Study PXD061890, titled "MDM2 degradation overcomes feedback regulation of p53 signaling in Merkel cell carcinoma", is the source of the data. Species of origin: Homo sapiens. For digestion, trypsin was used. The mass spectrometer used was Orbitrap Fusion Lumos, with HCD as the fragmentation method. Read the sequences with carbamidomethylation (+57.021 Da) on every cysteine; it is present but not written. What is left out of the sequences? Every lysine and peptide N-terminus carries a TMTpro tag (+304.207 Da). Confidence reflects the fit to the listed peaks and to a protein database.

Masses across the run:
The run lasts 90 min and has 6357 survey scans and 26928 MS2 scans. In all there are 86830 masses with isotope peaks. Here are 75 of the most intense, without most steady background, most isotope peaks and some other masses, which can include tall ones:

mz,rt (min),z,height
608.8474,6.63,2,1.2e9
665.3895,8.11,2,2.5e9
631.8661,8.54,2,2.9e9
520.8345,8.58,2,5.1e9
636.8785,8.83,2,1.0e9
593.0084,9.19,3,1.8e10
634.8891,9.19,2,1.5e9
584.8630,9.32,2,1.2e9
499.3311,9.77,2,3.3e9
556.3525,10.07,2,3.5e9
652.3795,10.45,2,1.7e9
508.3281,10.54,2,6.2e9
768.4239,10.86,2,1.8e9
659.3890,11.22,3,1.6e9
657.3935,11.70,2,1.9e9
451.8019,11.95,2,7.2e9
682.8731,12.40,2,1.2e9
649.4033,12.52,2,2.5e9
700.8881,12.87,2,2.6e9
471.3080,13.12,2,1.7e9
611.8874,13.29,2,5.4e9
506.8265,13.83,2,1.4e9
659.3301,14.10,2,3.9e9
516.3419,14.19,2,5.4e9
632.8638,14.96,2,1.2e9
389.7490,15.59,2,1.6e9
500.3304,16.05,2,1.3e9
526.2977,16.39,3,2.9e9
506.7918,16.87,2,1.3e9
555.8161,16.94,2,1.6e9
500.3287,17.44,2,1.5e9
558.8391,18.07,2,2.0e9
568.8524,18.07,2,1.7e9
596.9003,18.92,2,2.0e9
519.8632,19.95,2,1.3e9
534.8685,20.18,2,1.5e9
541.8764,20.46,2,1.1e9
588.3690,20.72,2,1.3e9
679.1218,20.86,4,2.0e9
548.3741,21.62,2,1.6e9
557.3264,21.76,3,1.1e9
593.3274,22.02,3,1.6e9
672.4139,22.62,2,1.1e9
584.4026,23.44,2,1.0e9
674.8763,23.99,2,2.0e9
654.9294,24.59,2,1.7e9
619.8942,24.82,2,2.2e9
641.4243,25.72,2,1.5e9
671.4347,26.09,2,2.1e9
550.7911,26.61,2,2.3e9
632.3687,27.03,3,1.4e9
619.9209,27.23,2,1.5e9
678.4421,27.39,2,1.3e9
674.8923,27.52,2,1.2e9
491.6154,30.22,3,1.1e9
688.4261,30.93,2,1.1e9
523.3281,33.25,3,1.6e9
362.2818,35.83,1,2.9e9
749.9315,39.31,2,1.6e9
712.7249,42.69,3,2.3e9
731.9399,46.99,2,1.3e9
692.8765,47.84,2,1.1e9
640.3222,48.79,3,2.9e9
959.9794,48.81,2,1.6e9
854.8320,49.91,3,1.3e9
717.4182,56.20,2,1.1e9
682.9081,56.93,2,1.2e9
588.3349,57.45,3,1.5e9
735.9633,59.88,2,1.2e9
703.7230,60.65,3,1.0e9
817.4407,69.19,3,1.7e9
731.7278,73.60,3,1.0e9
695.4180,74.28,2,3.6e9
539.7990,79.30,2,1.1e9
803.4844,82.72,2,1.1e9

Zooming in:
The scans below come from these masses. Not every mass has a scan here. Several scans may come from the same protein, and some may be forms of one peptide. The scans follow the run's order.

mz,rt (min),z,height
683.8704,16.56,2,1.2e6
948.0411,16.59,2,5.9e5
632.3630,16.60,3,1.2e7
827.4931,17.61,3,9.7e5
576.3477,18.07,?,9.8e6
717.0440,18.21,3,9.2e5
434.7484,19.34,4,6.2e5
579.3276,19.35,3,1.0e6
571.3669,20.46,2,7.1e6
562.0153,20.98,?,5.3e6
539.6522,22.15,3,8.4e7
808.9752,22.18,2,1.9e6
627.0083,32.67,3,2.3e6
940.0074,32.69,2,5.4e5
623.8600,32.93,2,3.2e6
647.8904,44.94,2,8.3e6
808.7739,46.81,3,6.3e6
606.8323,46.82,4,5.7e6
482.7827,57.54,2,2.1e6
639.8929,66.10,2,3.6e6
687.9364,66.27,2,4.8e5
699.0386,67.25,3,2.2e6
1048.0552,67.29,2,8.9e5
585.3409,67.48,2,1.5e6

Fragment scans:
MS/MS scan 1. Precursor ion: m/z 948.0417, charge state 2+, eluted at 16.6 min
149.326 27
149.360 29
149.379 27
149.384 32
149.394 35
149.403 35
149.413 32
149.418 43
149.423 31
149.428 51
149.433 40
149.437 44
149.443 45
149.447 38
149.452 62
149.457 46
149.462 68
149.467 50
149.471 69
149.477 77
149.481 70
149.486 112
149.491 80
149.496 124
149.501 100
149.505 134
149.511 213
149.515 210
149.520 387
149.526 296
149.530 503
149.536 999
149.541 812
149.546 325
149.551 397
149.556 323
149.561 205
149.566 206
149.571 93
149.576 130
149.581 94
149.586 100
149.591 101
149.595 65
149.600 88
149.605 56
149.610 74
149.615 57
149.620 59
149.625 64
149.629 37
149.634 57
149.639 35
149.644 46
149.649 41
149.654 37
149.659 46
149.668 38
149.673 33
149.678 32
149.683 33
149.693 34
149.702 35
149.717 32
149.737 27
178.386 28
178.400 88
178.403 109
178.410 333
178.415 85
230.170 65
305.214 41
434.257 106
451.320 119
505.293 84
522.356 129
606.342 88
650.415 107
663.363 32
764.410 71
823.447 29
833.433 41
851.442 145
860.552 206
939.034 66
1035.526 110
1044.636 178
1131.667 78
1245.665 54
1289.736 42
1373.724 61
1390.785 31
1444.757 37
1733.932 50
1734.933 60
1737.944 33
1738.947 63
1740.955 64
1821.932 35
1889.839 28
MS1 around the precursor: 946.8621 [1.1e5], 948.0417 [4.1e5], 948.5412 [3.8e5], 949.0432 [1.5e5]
Explained peaks:
305.214 → intact tag
434.257 → b1
451.320 → y1
505.293 → b2
522.356 → y2
606.342 → b3
650.415 → y3
663.363 → b4
764.410 → b5
823.447 → a6
833.433 → b6-H2O
851.442 → b6
860.552 → y5
939.034 → precursor-H2O++
1035.526 → b8
1044.636 → y7
1131.667 → y8
1245.665 → b10
1289.736 → y10
1373.724 → b11
1390.785 → y11
1444.757 → b12
Putative IDs:
1. EATGTSPSPLQAK | 0.99

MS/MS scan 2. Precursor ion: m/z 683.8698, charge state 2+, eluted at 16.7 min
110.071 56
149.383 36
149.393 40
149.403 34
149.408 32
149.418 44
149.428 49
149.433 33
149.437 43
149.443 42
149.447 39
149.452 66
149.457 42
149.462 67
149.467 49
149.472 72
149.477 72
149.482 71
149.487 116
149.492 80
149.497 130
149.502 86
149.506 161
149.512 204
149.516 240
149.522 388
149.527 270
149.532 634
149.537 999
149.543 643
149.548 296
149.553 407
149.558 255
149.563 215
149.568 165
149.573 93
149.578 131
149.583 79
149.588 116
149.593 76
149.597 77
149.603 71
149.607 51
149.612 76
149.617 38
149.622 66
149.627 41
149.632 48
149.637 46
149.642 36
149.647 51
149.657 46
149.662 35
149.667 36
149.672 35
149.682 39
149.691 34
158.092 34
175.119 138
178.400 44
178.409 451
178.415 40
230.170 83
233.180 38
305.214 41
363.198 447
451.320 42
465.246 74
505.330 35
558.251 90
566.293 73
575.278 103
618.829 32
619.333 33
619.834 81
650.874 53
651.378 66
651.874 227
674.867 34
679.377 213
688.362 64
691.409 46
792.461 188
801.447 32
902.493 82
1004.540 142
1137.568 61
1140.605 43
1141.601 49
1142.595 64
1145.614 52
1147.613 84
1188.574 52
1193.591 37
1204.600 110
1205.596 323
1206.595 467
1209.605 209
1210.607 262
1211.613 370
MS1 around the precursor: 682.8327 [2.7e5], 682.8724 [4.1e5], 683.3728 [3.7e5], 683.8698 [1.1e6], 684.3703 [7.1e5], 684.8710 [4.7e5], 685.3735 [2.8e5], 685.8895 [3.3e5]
Explained peaks:
158.092 → y1-NH3
175.119 → y1
305.214 → intact tag
363.198 → y3
465.246 → b1
558.251 → y5-NH3
566.293 → b2
575.278 → y5
651.378 → a3
674.867 → precursor-H2O++
679.377 → b3
688.362 → y6
792.461 → b4
801.447 → y7
902.493 → y8
1004.540 → b6
Putative IDs:
1. CTILPDTSR | 0.90

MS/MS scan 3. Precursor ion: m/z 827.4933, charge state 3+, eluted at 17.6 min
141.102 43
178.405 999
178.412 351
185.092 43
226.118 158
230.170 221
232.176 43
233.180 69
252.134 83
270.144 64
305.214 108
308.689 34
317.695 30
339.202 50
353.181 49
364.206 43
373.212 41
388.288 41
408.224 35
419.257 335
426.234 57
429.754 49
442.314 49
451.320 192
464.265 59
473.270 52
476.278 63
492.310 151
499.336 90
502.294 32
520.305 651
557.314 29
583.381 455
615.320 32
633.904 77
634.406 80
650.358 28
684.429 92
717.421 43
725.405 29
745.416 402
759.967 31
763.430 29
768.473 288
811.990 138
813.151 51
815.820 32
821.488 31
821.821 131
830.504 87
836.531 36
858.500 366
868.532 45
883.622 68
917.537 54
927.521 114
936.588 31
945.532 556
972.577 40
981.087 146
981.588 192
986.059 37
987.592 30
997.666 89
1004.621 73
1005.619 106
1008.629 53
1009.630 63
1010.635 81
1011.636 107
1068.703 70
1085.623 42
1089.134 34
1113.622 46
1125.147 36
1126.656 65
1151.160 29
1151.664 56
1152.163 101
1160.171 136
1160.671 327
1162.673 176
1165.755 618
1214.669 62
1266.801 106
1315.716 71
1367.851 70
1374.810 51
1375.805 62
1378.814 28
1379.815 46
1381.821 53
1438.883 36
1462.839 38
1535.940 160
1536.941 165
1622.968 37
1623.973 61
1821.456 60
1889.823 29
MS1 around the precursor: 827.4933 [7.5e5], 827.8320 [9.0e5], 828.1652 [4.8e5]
Explained peaks: no assignments
Putative IDs: not identified

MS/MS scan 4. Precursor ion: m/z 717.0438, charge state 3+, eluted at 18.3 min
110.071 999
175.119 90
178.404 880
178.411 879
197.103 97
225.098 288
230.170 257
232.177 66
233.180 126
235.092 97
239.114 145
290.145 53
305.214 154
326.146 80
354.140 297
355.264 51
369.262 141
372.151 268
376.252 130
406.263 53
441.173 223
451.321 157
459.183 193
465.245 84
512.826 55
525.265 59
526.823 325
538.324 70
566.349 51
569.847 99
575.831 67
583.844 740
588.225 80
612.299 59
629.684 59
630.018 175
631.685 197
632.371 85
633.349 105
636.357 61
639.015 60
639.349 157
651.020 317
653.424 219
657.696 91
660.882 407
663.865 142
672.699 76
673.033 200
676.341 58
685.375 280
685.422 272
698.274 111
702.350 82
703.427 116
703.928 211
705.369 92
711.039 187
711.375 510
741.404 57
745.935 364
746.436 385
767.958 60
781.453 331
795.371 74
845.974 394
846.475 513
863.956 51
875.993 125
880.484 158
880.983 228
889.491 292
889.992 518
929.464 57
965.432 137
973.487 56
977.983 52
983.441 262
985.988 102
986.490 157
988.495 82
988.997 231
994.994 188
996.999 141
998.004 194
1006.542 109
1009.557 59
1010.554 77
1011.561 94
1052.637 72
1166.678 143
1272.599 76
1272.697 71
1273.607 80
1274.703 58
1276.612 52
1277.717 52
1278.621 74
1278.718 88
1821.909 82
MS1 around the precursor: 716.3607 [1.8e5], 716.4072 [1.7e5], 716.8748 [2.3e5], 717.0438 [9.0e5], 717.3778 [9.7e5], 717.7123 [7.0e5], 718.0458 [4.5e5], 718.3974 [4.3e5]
Explained peaks:
110.071 → immonium H
235.092 → y2
305.214 → intact tag
326.146 → internal SHT
354.140 → y3-H2O
369.262 → b1++
372.151 → y3
441.173 → y4-H2O
459.183 → y4
525.265 → internal PGLGAE
526.823 → b3++
583.844 → b4++
588.225 → y5
632.371 → b5++
660.882 → b6++
698.274 → y7-H2O
711.039 → precursor-H2O+++
711.375 → precursor-NH3+++
745.935 → b8++
746.436 → b8++ 13C
781.453 → b9++
845.974 → b10++
846.475 → b10++ 13C
880.484 → b11-H2O++
880.983 → b11-NH3++
889.491 → b11++
889.992 → b11++ 13C
965.432 → y10-H2O
983.441 → y10
1052.637 → b3
1166.678 → b4
Putative IDs:
1. KWENPGLGAESHTD | 0.99

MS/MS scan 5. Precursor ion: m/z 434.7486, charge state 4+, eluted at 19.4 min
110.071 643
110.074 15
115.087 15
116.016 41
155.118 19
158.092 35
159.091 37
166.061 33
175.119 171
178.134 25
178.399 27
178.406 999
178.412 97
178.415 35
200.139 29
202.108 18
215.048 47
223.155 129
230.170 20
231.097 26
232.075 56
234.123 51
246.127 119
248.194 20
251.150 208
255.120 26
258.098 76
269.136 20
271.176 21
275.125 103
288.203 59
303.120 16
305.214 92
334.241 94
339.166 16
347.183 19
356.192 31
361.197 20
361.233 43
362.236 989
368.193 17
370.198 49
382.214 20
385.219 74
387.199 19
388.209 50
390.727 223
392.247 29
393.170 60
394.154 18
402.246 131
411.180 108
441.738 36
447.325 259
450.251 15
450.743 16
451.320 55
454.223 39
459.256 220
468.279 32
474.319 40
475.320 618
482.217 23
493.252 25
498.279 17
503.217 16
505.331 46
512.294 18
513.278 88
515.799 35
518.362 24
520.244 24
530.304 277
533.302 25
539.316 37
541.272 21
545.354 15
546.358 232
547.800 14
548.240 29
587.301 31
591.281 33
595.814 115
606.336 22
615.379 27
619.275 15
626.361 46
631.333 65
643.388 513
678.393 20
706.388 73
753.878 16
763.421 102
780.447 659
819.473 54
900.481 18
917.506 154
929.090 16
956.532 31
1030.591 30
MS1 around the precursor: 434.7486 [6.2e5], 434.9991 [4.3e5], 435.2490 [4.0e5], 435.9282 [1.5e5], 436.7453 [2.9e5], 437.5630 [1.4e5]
Explained peaks:
110.071 → immonium H
158.092 → y1-NH3
175.119 → y1
223.155 → internal LH-CO
232.075 → internal AC
251.150 → internal LH
271.176 → y2-NH3
275.125 → internal HH
288.203 → y2
305.214 → intact tag
334.241 → a1
356.192 → internal LQN
362.236 → b1
382.214 → y6-NH3++
385.219 → y3-NH3
388.209 → internal LHH
390.727 → y6++
402.246 → y3
411.180 → internal CLH
447.325 → a2
450.743 → y7-NH3++
459.256 → y7++
475.320 → b2
482.217 → internal ACLH
493.252 → internal HLQN
512.294 → y4-H2O
513.278 → y4-NH3
515.799 → y8++
518.362 → a3
530.304 → y4
546.358 → b3
548.240 → internal CLHH
587.301 → y9-NH3++
595.814 → y9++
626.361 → y5-NH3
631.333 → y10++
643.388 → y5
678.393 → a4
706.388 → b4
763.421 → y6-NH3
780.447 → y6
819.473 → b5
900.481 → y7-NH3
917.506 → y7
956.532 → b6
1030.591 → y8
Putative IDs:
1. GLACLHHLQNLR | 0.99

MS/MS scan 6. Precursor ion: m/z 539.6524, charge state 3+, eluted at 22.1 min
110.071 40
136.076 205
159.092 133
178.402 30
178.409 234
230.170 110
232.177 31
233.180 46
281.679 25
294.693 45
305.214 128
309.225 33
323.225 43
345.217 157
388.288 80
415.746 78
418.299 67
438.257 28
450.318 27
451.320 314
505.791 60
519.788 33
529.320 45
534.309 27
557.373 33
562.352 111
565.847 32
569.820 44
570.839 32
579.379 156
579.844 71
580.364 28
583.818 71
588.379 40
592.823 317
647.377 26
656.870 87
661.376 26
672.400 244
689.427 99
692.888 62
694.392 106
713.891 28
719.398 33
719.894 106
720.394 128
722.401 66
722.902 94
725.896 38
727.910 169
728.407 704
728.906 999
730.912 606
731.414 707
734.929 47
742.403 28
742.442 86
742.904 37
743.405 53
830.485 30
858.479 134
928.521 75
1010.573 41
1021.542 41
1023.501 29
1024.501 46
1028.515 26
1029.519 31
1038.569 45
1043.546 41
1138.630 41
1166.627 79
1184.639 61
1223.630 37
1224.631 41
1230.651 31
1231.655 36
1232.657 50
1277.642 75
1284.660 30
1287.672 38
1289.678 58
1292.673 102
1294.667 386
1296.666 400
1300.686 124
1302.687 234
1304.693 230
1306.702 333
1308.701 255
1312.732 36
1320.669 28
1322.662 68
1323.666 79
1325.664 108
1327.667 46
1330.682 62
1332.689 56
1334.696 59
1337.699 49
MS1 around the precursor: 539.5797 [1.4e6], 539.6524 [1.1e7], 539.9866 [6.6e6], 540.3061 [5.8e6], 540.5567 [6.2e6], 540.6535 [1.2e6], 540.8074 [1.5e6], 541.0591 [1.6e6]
Explained peaks:
136.076 → immonium Y
159.092 → immonium W
281.679 → y2-NH3++
305.214 → intact tag
345.217 → b3++
418.299 → b1
438.257 → b4++
451.320 → y1
519.788 → b5++
557.373 → b2-NH3
562.352 → y2-NH3
579.379 → y2
583.818 → b6++
672.400 → b3-NH3
689.427 → b3
742.442 → y3
858.479 → b4-NH3
928.521 → y4
1010.573 → a5
1021.542 → b5-NH3
1038.569 → b5
1043.546 → y5
1138.630 → a6
1166.627 → b6
Putative IDs:
1. IRDWYQK | 0.99

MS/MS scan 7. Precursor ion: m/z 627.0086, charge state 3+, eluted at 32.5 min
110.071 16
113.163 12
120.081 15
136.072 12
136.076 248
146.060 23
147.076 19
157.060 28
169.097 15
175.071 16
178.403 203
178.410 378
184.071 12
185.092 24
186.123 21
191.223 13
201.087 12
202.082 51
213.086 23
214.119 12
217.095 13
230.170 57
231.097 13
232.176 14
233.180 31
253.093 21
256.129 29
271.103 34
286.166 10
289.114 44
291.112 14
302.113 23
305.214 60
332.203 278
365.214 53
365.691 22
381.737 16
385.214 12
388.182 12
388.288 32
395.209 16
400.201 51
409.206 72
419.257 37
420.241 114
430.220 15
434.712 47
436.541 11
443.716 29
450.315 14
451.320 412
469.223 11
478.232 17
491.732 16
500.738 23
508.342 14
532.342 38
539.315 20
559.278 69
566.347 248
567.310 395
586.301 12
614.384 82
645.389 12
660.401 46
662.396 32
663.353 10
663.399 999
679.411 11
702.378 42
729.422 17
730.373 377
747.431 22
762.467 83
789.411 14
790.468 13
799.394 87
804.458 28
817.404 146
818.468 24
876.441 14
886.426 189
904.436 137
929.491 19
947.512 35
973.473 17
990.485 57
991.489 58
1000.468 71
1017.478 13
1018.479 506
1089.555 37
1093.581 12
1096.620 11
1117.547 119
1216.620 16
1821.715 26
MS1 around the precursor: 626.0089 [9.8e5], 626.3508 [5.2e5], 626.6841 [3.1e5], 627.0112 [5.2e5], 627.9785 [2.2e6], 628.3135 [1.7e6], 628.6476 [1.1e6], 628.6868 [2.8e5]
Explained peaks:
120.081 → immonium F
136.076 → immonium Y
147.076 → internal SS-CO
157.060 → internal SS-H2O
175.071 → internal SS
184.071 → internal SN-H2O
185.092 → internal PD-CO
186.123 → internal NV-CO
202.082 → internal SN
213.086 → internal PD
214.119 → internal NV
271.103 → internal SSN-H2O
289.114 → internal SSN
305.214 → intact tag
332.203 → y3++
381.737 → y4++
388.182 → internal SSNV
420.241 → b1
451.320 → y1
539.315 → a2
566.347 → y2
567.310 → b2
645.389 → y3-H2O
663.399 → y3
702.378 → a3
730.373 → b3
762.467 → y4
789.411 → a4
799.394 → b4-H2O
817.404 → b4
876.441 → a5
886.426 → b5-H2O
904.436 → b5
990.485 → a6
991.489 → a6 13C
1000.468 → b6-H2O
1018.479 → b6
1089.555 → a7
1117.547 → b7
1216.620 → b8
Putative IDs:
1. DFYSSNVVPDK | 0.99

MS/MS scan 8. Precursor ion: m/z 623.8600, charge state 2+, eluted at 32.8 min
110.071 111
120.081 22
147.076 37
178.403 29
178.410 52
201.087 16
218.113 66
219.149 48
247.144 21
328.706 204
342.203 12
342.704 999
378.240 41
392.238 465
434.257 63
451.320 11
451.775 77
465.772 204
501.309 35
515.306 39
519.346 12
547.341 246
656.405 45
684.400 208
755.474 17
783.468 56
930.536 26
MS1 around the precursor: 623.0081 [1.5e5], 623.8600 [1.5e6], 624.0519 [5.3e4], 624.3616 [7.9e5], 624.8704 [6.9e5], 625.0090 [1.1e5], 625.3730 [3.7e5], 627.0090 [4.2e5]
Explained peaks:
110.071 → immonium H
120.081 → immonium F
147.076 → y1
201.087 → y2-NH3
218.113 → y2
219.149 → internal VF-CO
247.144 → internal VF
392.238 → b4++
434.257 → b1
465.772 → b5++
515.306 → b6++
519.346 → a2
547.341 → b2
656.405 → a3
684.400 → b3
755.474 → a4
783.468 → b4
930.536 → b5
Putative IDs:
1. ELHVFVAQ | 0.99

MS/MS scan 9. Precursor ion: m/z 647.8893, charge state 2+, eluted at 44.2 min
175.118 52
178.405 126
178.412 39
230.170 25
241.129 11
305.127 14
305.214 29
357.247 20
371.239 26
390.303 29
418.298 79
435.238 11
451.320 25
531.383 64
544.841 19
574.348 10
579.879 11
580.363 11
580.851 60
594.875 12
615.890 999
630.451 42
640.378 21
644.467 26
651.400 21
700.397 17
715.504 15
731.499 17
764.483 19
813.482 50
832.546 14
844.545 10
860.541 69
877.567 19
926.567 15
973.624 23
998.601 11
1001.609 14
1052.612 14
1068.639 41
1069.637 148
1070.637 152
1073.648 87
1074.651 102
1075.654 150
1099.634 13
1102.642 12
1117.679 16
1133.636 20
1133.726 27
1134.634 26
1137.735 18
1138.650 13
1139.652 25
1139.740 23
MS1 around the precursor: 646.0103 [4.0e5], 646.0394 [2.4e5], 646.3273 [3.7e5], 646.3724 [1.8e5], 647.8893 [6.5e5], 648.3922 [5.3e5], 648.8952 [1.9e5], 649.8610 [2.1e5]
Explained peaks:
175.118 → y1
305.127 → y2-NH3
305.214 → intact tag
371.239 → y3-CH4SO
390.303 → a1
418.298 → b1
435.238 → y3
531.383 → b2
615.890 → precursor-CH4SO++
630.451 → b3
700.397 → y6-CH4SO
731.499 → b4
813.482 → y7-CH4SO
832.546 → a5
860.541 → b5
973.624 → b6
1102.642 → b7-H2O
Putative IDs:
1. LLVTELM[Oxidation]R | 0.90

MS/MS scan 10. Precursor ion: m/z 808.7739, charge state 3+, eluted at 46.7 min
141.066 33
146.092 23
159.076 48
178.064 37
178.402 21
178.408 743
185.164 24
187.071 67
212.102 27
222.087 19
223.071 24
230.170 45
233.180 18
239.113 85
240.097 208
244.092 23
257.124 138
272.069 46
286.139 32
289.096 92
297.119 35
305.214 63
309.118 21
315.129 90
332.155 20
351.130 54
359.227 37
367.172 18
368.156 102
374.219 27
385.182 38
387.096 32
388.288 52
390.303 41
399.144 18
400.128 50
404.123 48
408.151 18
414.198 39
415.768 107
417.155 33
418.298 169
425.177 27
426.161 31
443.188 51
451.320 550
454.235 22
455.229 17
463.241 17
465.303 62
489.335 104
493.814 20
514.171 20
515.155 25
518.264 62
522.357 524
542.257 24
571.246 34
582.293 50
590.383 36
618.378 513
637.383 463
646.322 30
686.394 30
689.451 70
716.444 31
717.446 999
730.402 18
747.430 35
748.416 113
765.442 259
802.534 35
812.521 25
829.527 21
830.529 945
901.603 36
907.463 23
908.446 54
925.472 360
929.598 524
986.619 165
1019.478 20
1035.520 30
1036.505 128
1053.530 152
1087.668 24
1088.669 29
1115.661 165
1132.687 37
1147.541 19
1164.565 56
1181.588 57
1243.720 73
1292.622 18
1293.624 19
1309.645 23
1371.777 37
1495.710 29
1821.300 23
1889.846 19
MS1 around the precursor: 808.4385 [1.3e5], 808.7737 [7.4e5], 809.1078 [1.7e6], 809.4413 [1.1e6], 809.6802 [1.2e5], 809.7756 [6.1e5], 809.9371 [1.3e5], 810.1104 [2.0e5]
Explained peaks:
159.076 → internal GE-CO
187.071 → internal GE
244.092 → internal QD
257.124 → internal QQ
286.139 → internal VGE
289.096 → internal QC
297.119 → internal GEQ-H2O
305.214 → intact tag
315.129 → internal GEQ
374.219 → y4-H2O++
385.182 → internal QQQ
390.303 → a1
404.123 → internal CQD
414.198 → internal VGEQ
417.155 → internal QQC
418.298 → b1
443.188 → internal GEQQ
451.320 → y1
454.235 → y5-H2O++
463.241 → y5++
489.335 → b2
518.264 → y6-H2O++
522.357 → y2
582.293 → y7-H2O++
590.383 → a3
618.378 → b3
637.383 → y3
646.322 → y8-H2O++
689.451 → a4
717.446 → b4
747.430 → y4-H2O
748.416 → y4-NH3
765.442 → y4
802.534 → a5
812.521 → b5-H2O
830.529 → b5
901.603 → a6
907.463 → y5-H2O
908.446 → y5-NH3
925.472 → y5
929.598 → b6
986.619 → b7
1035.520 → y6-H2O
1036.505 → y6-NH3
1053.530 → y6
1087.668 → a8
1088.669 → a8 13C
1115.661 → b8
1164.565 → y7-NH3
1181.588 → y7
1243.720 → b9
1292.622 → y8-NH3
1293.624 → y8-NH3 13C
1309.645 → y8
1371.777 → b10
1495.710 → y10
Putative IDs:
1. LAEVLVGEQQQCQDAK | 0.99

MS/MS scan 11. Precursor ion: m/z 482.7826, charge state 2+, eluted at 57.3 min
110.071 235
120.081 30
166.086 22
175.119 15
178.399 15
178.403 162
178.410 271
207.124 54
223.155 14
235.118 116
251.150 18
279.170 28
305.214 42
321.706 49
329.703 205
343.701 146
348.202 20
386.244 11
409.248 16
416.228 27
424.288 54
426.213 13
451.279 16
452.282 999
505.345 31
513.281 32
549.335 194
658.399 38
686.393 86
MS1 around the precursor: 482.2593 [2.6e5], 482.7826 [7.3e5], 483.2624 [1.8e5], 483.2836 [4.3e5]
Explained peaks: no assignments
Putative IDs: unassigned

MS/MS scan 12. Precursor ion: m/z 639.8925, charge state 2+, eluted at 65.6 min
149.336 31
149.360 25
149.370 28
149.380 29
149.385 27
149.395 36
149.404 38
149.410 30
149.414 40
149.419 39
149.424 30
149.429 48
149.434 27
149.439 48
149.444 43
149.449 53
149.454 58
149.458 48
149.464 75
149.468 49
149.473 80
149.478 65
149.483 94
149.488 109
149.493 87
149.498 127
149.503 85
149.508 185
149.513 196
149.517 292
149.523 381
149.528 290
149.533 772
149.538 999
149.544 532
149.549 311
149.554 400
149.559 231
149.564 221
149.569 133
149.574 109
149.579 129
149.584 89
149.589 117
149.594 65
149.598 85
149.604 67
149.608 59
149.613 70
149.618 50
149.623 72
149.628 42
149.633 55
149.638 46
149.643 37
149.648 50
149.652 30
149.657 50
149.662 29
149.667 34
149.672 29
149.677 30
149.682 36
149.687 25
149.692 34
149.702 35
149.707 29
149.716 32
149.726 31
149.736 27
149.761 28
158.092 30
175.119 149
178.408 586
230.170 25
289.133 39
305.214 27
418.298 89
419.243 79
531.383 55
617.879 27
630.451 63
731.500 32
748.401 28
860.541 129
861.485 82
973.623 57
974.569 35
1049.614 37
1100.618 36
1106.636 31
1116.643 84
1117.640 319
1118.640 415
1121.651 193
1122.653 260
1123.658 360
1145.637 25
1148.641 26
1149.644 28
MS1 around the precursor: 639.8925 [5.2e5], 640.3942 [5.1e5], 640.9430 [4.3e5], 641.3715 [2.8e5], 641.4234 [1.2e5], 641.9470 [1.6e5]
Against scan 9, this peptide measures about 15.99 Da lighter. Shared peaks include that scan's b1, b2, b3, b4, b5, b6 and y1. Moved by the same mass: that scan's y3 to 419.243.
Explained peaks:
158.092 → y1-NH3
175.119 → y1
289.133 → y2-NH3
305.214 → intact tag
418.298 → b1
419.243 → y3
531.383 → b2
630.451 → b3
731.500 → b4
748.401 → y6
860.541 → b5
861.485 → y7
973.623 → b6
Putative IDs:
1. LLVTELMR | 0.90

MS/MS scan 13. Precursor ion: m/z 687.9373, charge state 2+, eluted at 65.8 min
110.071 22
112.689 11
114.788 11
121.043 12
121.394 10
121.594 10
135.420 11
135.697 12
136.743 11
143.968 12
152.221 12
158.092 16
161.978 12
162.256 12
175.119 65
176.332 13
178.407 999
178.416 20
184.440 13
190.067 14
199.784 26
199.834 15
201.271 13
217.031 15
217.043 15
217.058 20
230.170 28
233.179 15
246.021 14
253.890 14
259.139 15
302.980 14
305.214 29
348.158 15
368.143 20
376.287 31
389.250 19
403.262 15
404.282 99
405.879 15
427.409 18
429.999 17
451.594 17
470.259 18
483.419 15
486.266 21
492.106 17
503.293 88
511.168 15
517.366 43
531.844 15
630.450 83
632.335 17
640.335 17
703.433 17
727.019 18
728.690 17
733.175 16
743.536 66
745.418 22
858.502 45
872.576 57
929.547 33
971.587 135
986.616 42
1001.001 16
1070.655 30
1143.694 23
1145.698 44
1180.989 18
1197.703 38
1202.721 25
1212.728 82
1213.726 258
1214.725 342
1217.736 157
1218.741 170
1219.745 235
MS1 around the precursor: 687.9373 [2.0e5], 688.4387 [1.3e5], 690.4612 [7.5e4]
Explained peaks:
158.092 → y1-NH3
175.119 → y1
259.139 → y2-NH3
305.214 → intact tag
376.287 → a1
389.250 → y3
404.282 → b1
470.259 → internal LLEN
486.266 → y4-NH3
503.293 → y4
517.366 → b2
630.450 → b3
632.335 → y5
743.536 → b4
745.418 → y6
858.502 → y7
872.576 → b5
971.587 → y8
986.616 → b6
Putative IDs:
1. VILLENLTR | 0.99

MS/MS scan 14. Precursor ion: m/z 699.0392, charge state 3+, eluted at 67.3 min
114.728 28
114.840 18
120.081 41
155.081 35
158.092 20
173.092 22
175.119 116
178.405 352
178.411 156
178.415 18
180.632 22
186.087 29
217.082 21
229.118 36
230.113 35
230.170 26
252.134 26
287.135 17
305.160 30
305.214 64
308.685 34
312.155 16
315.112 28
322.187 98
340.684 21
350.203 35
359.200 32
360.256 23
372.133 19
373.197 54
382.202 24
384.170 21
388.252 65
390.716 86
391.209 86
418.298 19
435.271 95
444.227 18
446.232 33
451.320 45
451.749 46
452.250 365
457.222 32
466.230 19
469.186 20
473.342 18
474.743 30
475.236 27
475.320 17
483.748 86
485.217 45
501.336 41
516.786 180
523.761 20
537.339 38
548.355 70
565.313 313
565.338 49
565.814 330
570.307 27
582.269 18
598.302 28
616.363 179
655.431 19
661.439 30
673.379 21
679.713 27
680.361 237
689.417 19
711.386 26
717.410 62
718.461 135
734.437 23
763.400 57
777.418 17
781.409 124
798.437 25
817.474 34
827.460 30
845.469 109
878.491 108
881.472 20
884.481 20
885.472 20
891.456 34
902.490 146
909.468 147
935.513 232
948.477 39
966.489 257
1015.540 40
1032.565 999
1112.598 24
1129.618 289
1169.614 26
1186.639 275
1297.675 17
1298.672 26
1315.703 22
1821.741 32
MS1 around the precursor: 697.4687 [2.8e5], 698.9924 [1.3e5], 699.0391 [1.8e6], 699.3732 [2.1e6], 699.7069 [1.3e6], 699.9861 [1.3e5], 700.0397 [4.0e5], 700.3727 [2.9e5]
Explained peaks:
120.081 → immonium F
155.081 → internal GP
158.092 → y1-NH3
175.119 → y1
186.087 → internal QG
217.082 → internal DT
229.118 → internal LD
230.113 → internal TQ
252.134 → internal GPP
287.135 → internal TQG
305.160 → y2-NH3
305.214 → intact tag
315.112 → internal PGC
322.187 → y2
372.133 → internal PGCG
435.271 → y3
444.227 → internal CGLL
452.250 → b1
469.186 → internal PPGCG
485.217 → internal PGCGL
501.336 → b2-CH4SO
516.786 → y9++
537.339 → a2
548.355 → y4
565.313 → y10++
565.338 → b2
565.814 → y10++ 13C
582.269 → internal PPGCGL
598.302 → internal PGCGLL
616.363 → b3-CH4SO
661.439 → y5
680.361 → b3
717.410 → b4-CH4SO
718.461 → y6
763.400 → b4-H2O
781.409 → b4
845.469 → b5-CH4SO
878.491 → y7
881.472 → a5
891.456 → b5-H2O
902.490 → b6-CH4SO
909.468 → b5
935.513 → y8
948.477 → b6-H2O
966.489 → b6
1015.540 → y9-NH3
1032.565 → y9
1112.598 → y10-NH3
1129.618 → y10
1169.614 → y11-NH3
1186.639 → y11
1297.675 → y12-NH3
1298.672 → y12-NH3 13C
Putative IDs:
1. M[Oxidation]LDTQGPPGCGLLLFR | 0.99

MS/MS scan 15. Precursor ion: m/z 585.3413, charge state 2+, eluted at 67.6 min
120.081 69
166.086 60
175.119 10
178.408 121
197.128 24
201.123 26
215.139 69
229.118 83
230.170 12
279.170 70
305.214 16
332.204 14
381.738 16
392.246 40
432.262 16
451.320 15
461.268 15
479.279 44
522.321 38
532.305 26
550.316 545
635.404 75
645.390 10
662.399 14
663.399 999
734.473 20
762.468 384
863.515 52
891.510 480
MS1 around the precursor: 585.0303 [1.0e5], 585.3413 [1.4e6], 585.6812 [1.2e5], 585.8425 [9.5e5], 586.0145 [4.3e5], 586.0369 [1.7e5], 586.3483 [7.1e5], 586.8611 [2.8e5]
Explained peaks:
120.081 → immonium F
166.086 → y1
201.123 → internal VE-CO
229.118 → internal VE
279.170 → y2
305.214 → intact tag
392.246 → b1
461.268 → b2-H2O
479.279 → b2
522.321 → a3
532.305 → b3-H2O
550.316 → b3
635.404 → a4
645.390 → b4-H2O
663.399 → b4
734.473 → a5
762.468 → b5
863.515 → a6
891.510 → b6
Putative IDs:
1. SSAIVEIF | 0.99

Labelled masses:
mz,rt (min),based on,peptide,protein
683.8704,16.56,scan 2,CTILPDTSR,SYTL2 (or a close relative)
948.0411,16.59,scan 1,EATGTSPSPLQAK,SYTL2
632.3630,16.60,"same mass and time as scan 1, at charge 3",EATGTSPSPLQAK,SYTL2
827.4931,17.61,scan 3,not assigned,-
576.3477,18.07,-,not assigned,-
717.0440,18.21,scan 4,KWENPGLGAESHTD,LIMA1
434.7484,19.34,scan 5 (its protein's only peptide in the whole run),GLACLHHLQNLR,DMAC2 (rests on one peptide)
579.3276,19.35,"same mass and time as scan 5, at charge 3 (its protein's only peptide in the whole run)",GLACLHHLQNLR,DMAC2 (rests on one peptide)
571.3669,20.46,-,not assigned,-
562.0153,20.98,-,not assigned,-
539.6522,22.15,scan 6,IRDWYQK,KRT19 (or a close relative)
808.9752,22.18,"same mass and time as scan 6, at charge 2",IRDWYQK,KRT19 (or a close relative)
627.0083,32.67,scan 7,DFYSSNVVPDK,SYTL2 (or a close relative)
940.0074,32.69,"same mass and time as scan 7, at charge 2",DFYSSNVVPDK,SYTL2 (or a close relative)
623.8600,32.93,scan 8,ELHVFVAQ,SYTL2 (or a close relative)
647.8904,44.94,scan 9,LLVTELM[Oxidation]R,HAUS4
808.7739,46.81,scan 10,LAEVLVGEQQQCQDAK,HAUS4
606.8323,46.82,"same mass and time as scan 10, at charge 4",LAEVLVGEQQQCQDAK,HAUS4
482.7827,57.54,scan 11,not assigned,-
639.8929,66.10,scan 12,LLVTELMR,HAUS4
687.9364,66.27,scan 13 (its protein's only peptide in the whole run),VILLENLTR,CUL7 (rests on one peptide)
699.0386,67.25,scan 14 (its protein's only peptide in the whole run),M[Oxidation]LDTQGPPGCGLLLFR,TAF1C (rests on one peptide)
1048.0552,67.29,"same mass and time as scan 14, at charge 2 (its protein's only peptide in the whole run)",M[Oxidation]LDTQGPPGCGLLLFR,TAF1C (rests on one peptide)
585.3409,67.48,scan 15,SSAIVEIF,LIMA1

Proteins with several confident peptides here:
- Scans 1, 2, 7 and 8: 4 peptides of Isoform 5 of Synaptotagmin-like protein 2 (SYTL2, Q9HCH5-7). These scans cover residues 252-264, 465-475, 966-973 and 1140-1148 of its 1256 residues. 3 of the peptides could also come from a close relative.
- Scans 4 and 15: 2 peptides of LIM domain and actin-binding protein 1 (LIMA1, Q9UHB6). These scans cover residues 31-38 and 75-88 of its 759 residues.
- Scans 9, 10 and 12: 2 peptides of HAUS augmin-like complex subunit 4 (HAUS4, Q9H6D7). These scans cover residues 119-126 and 202-217 of its 363 residues.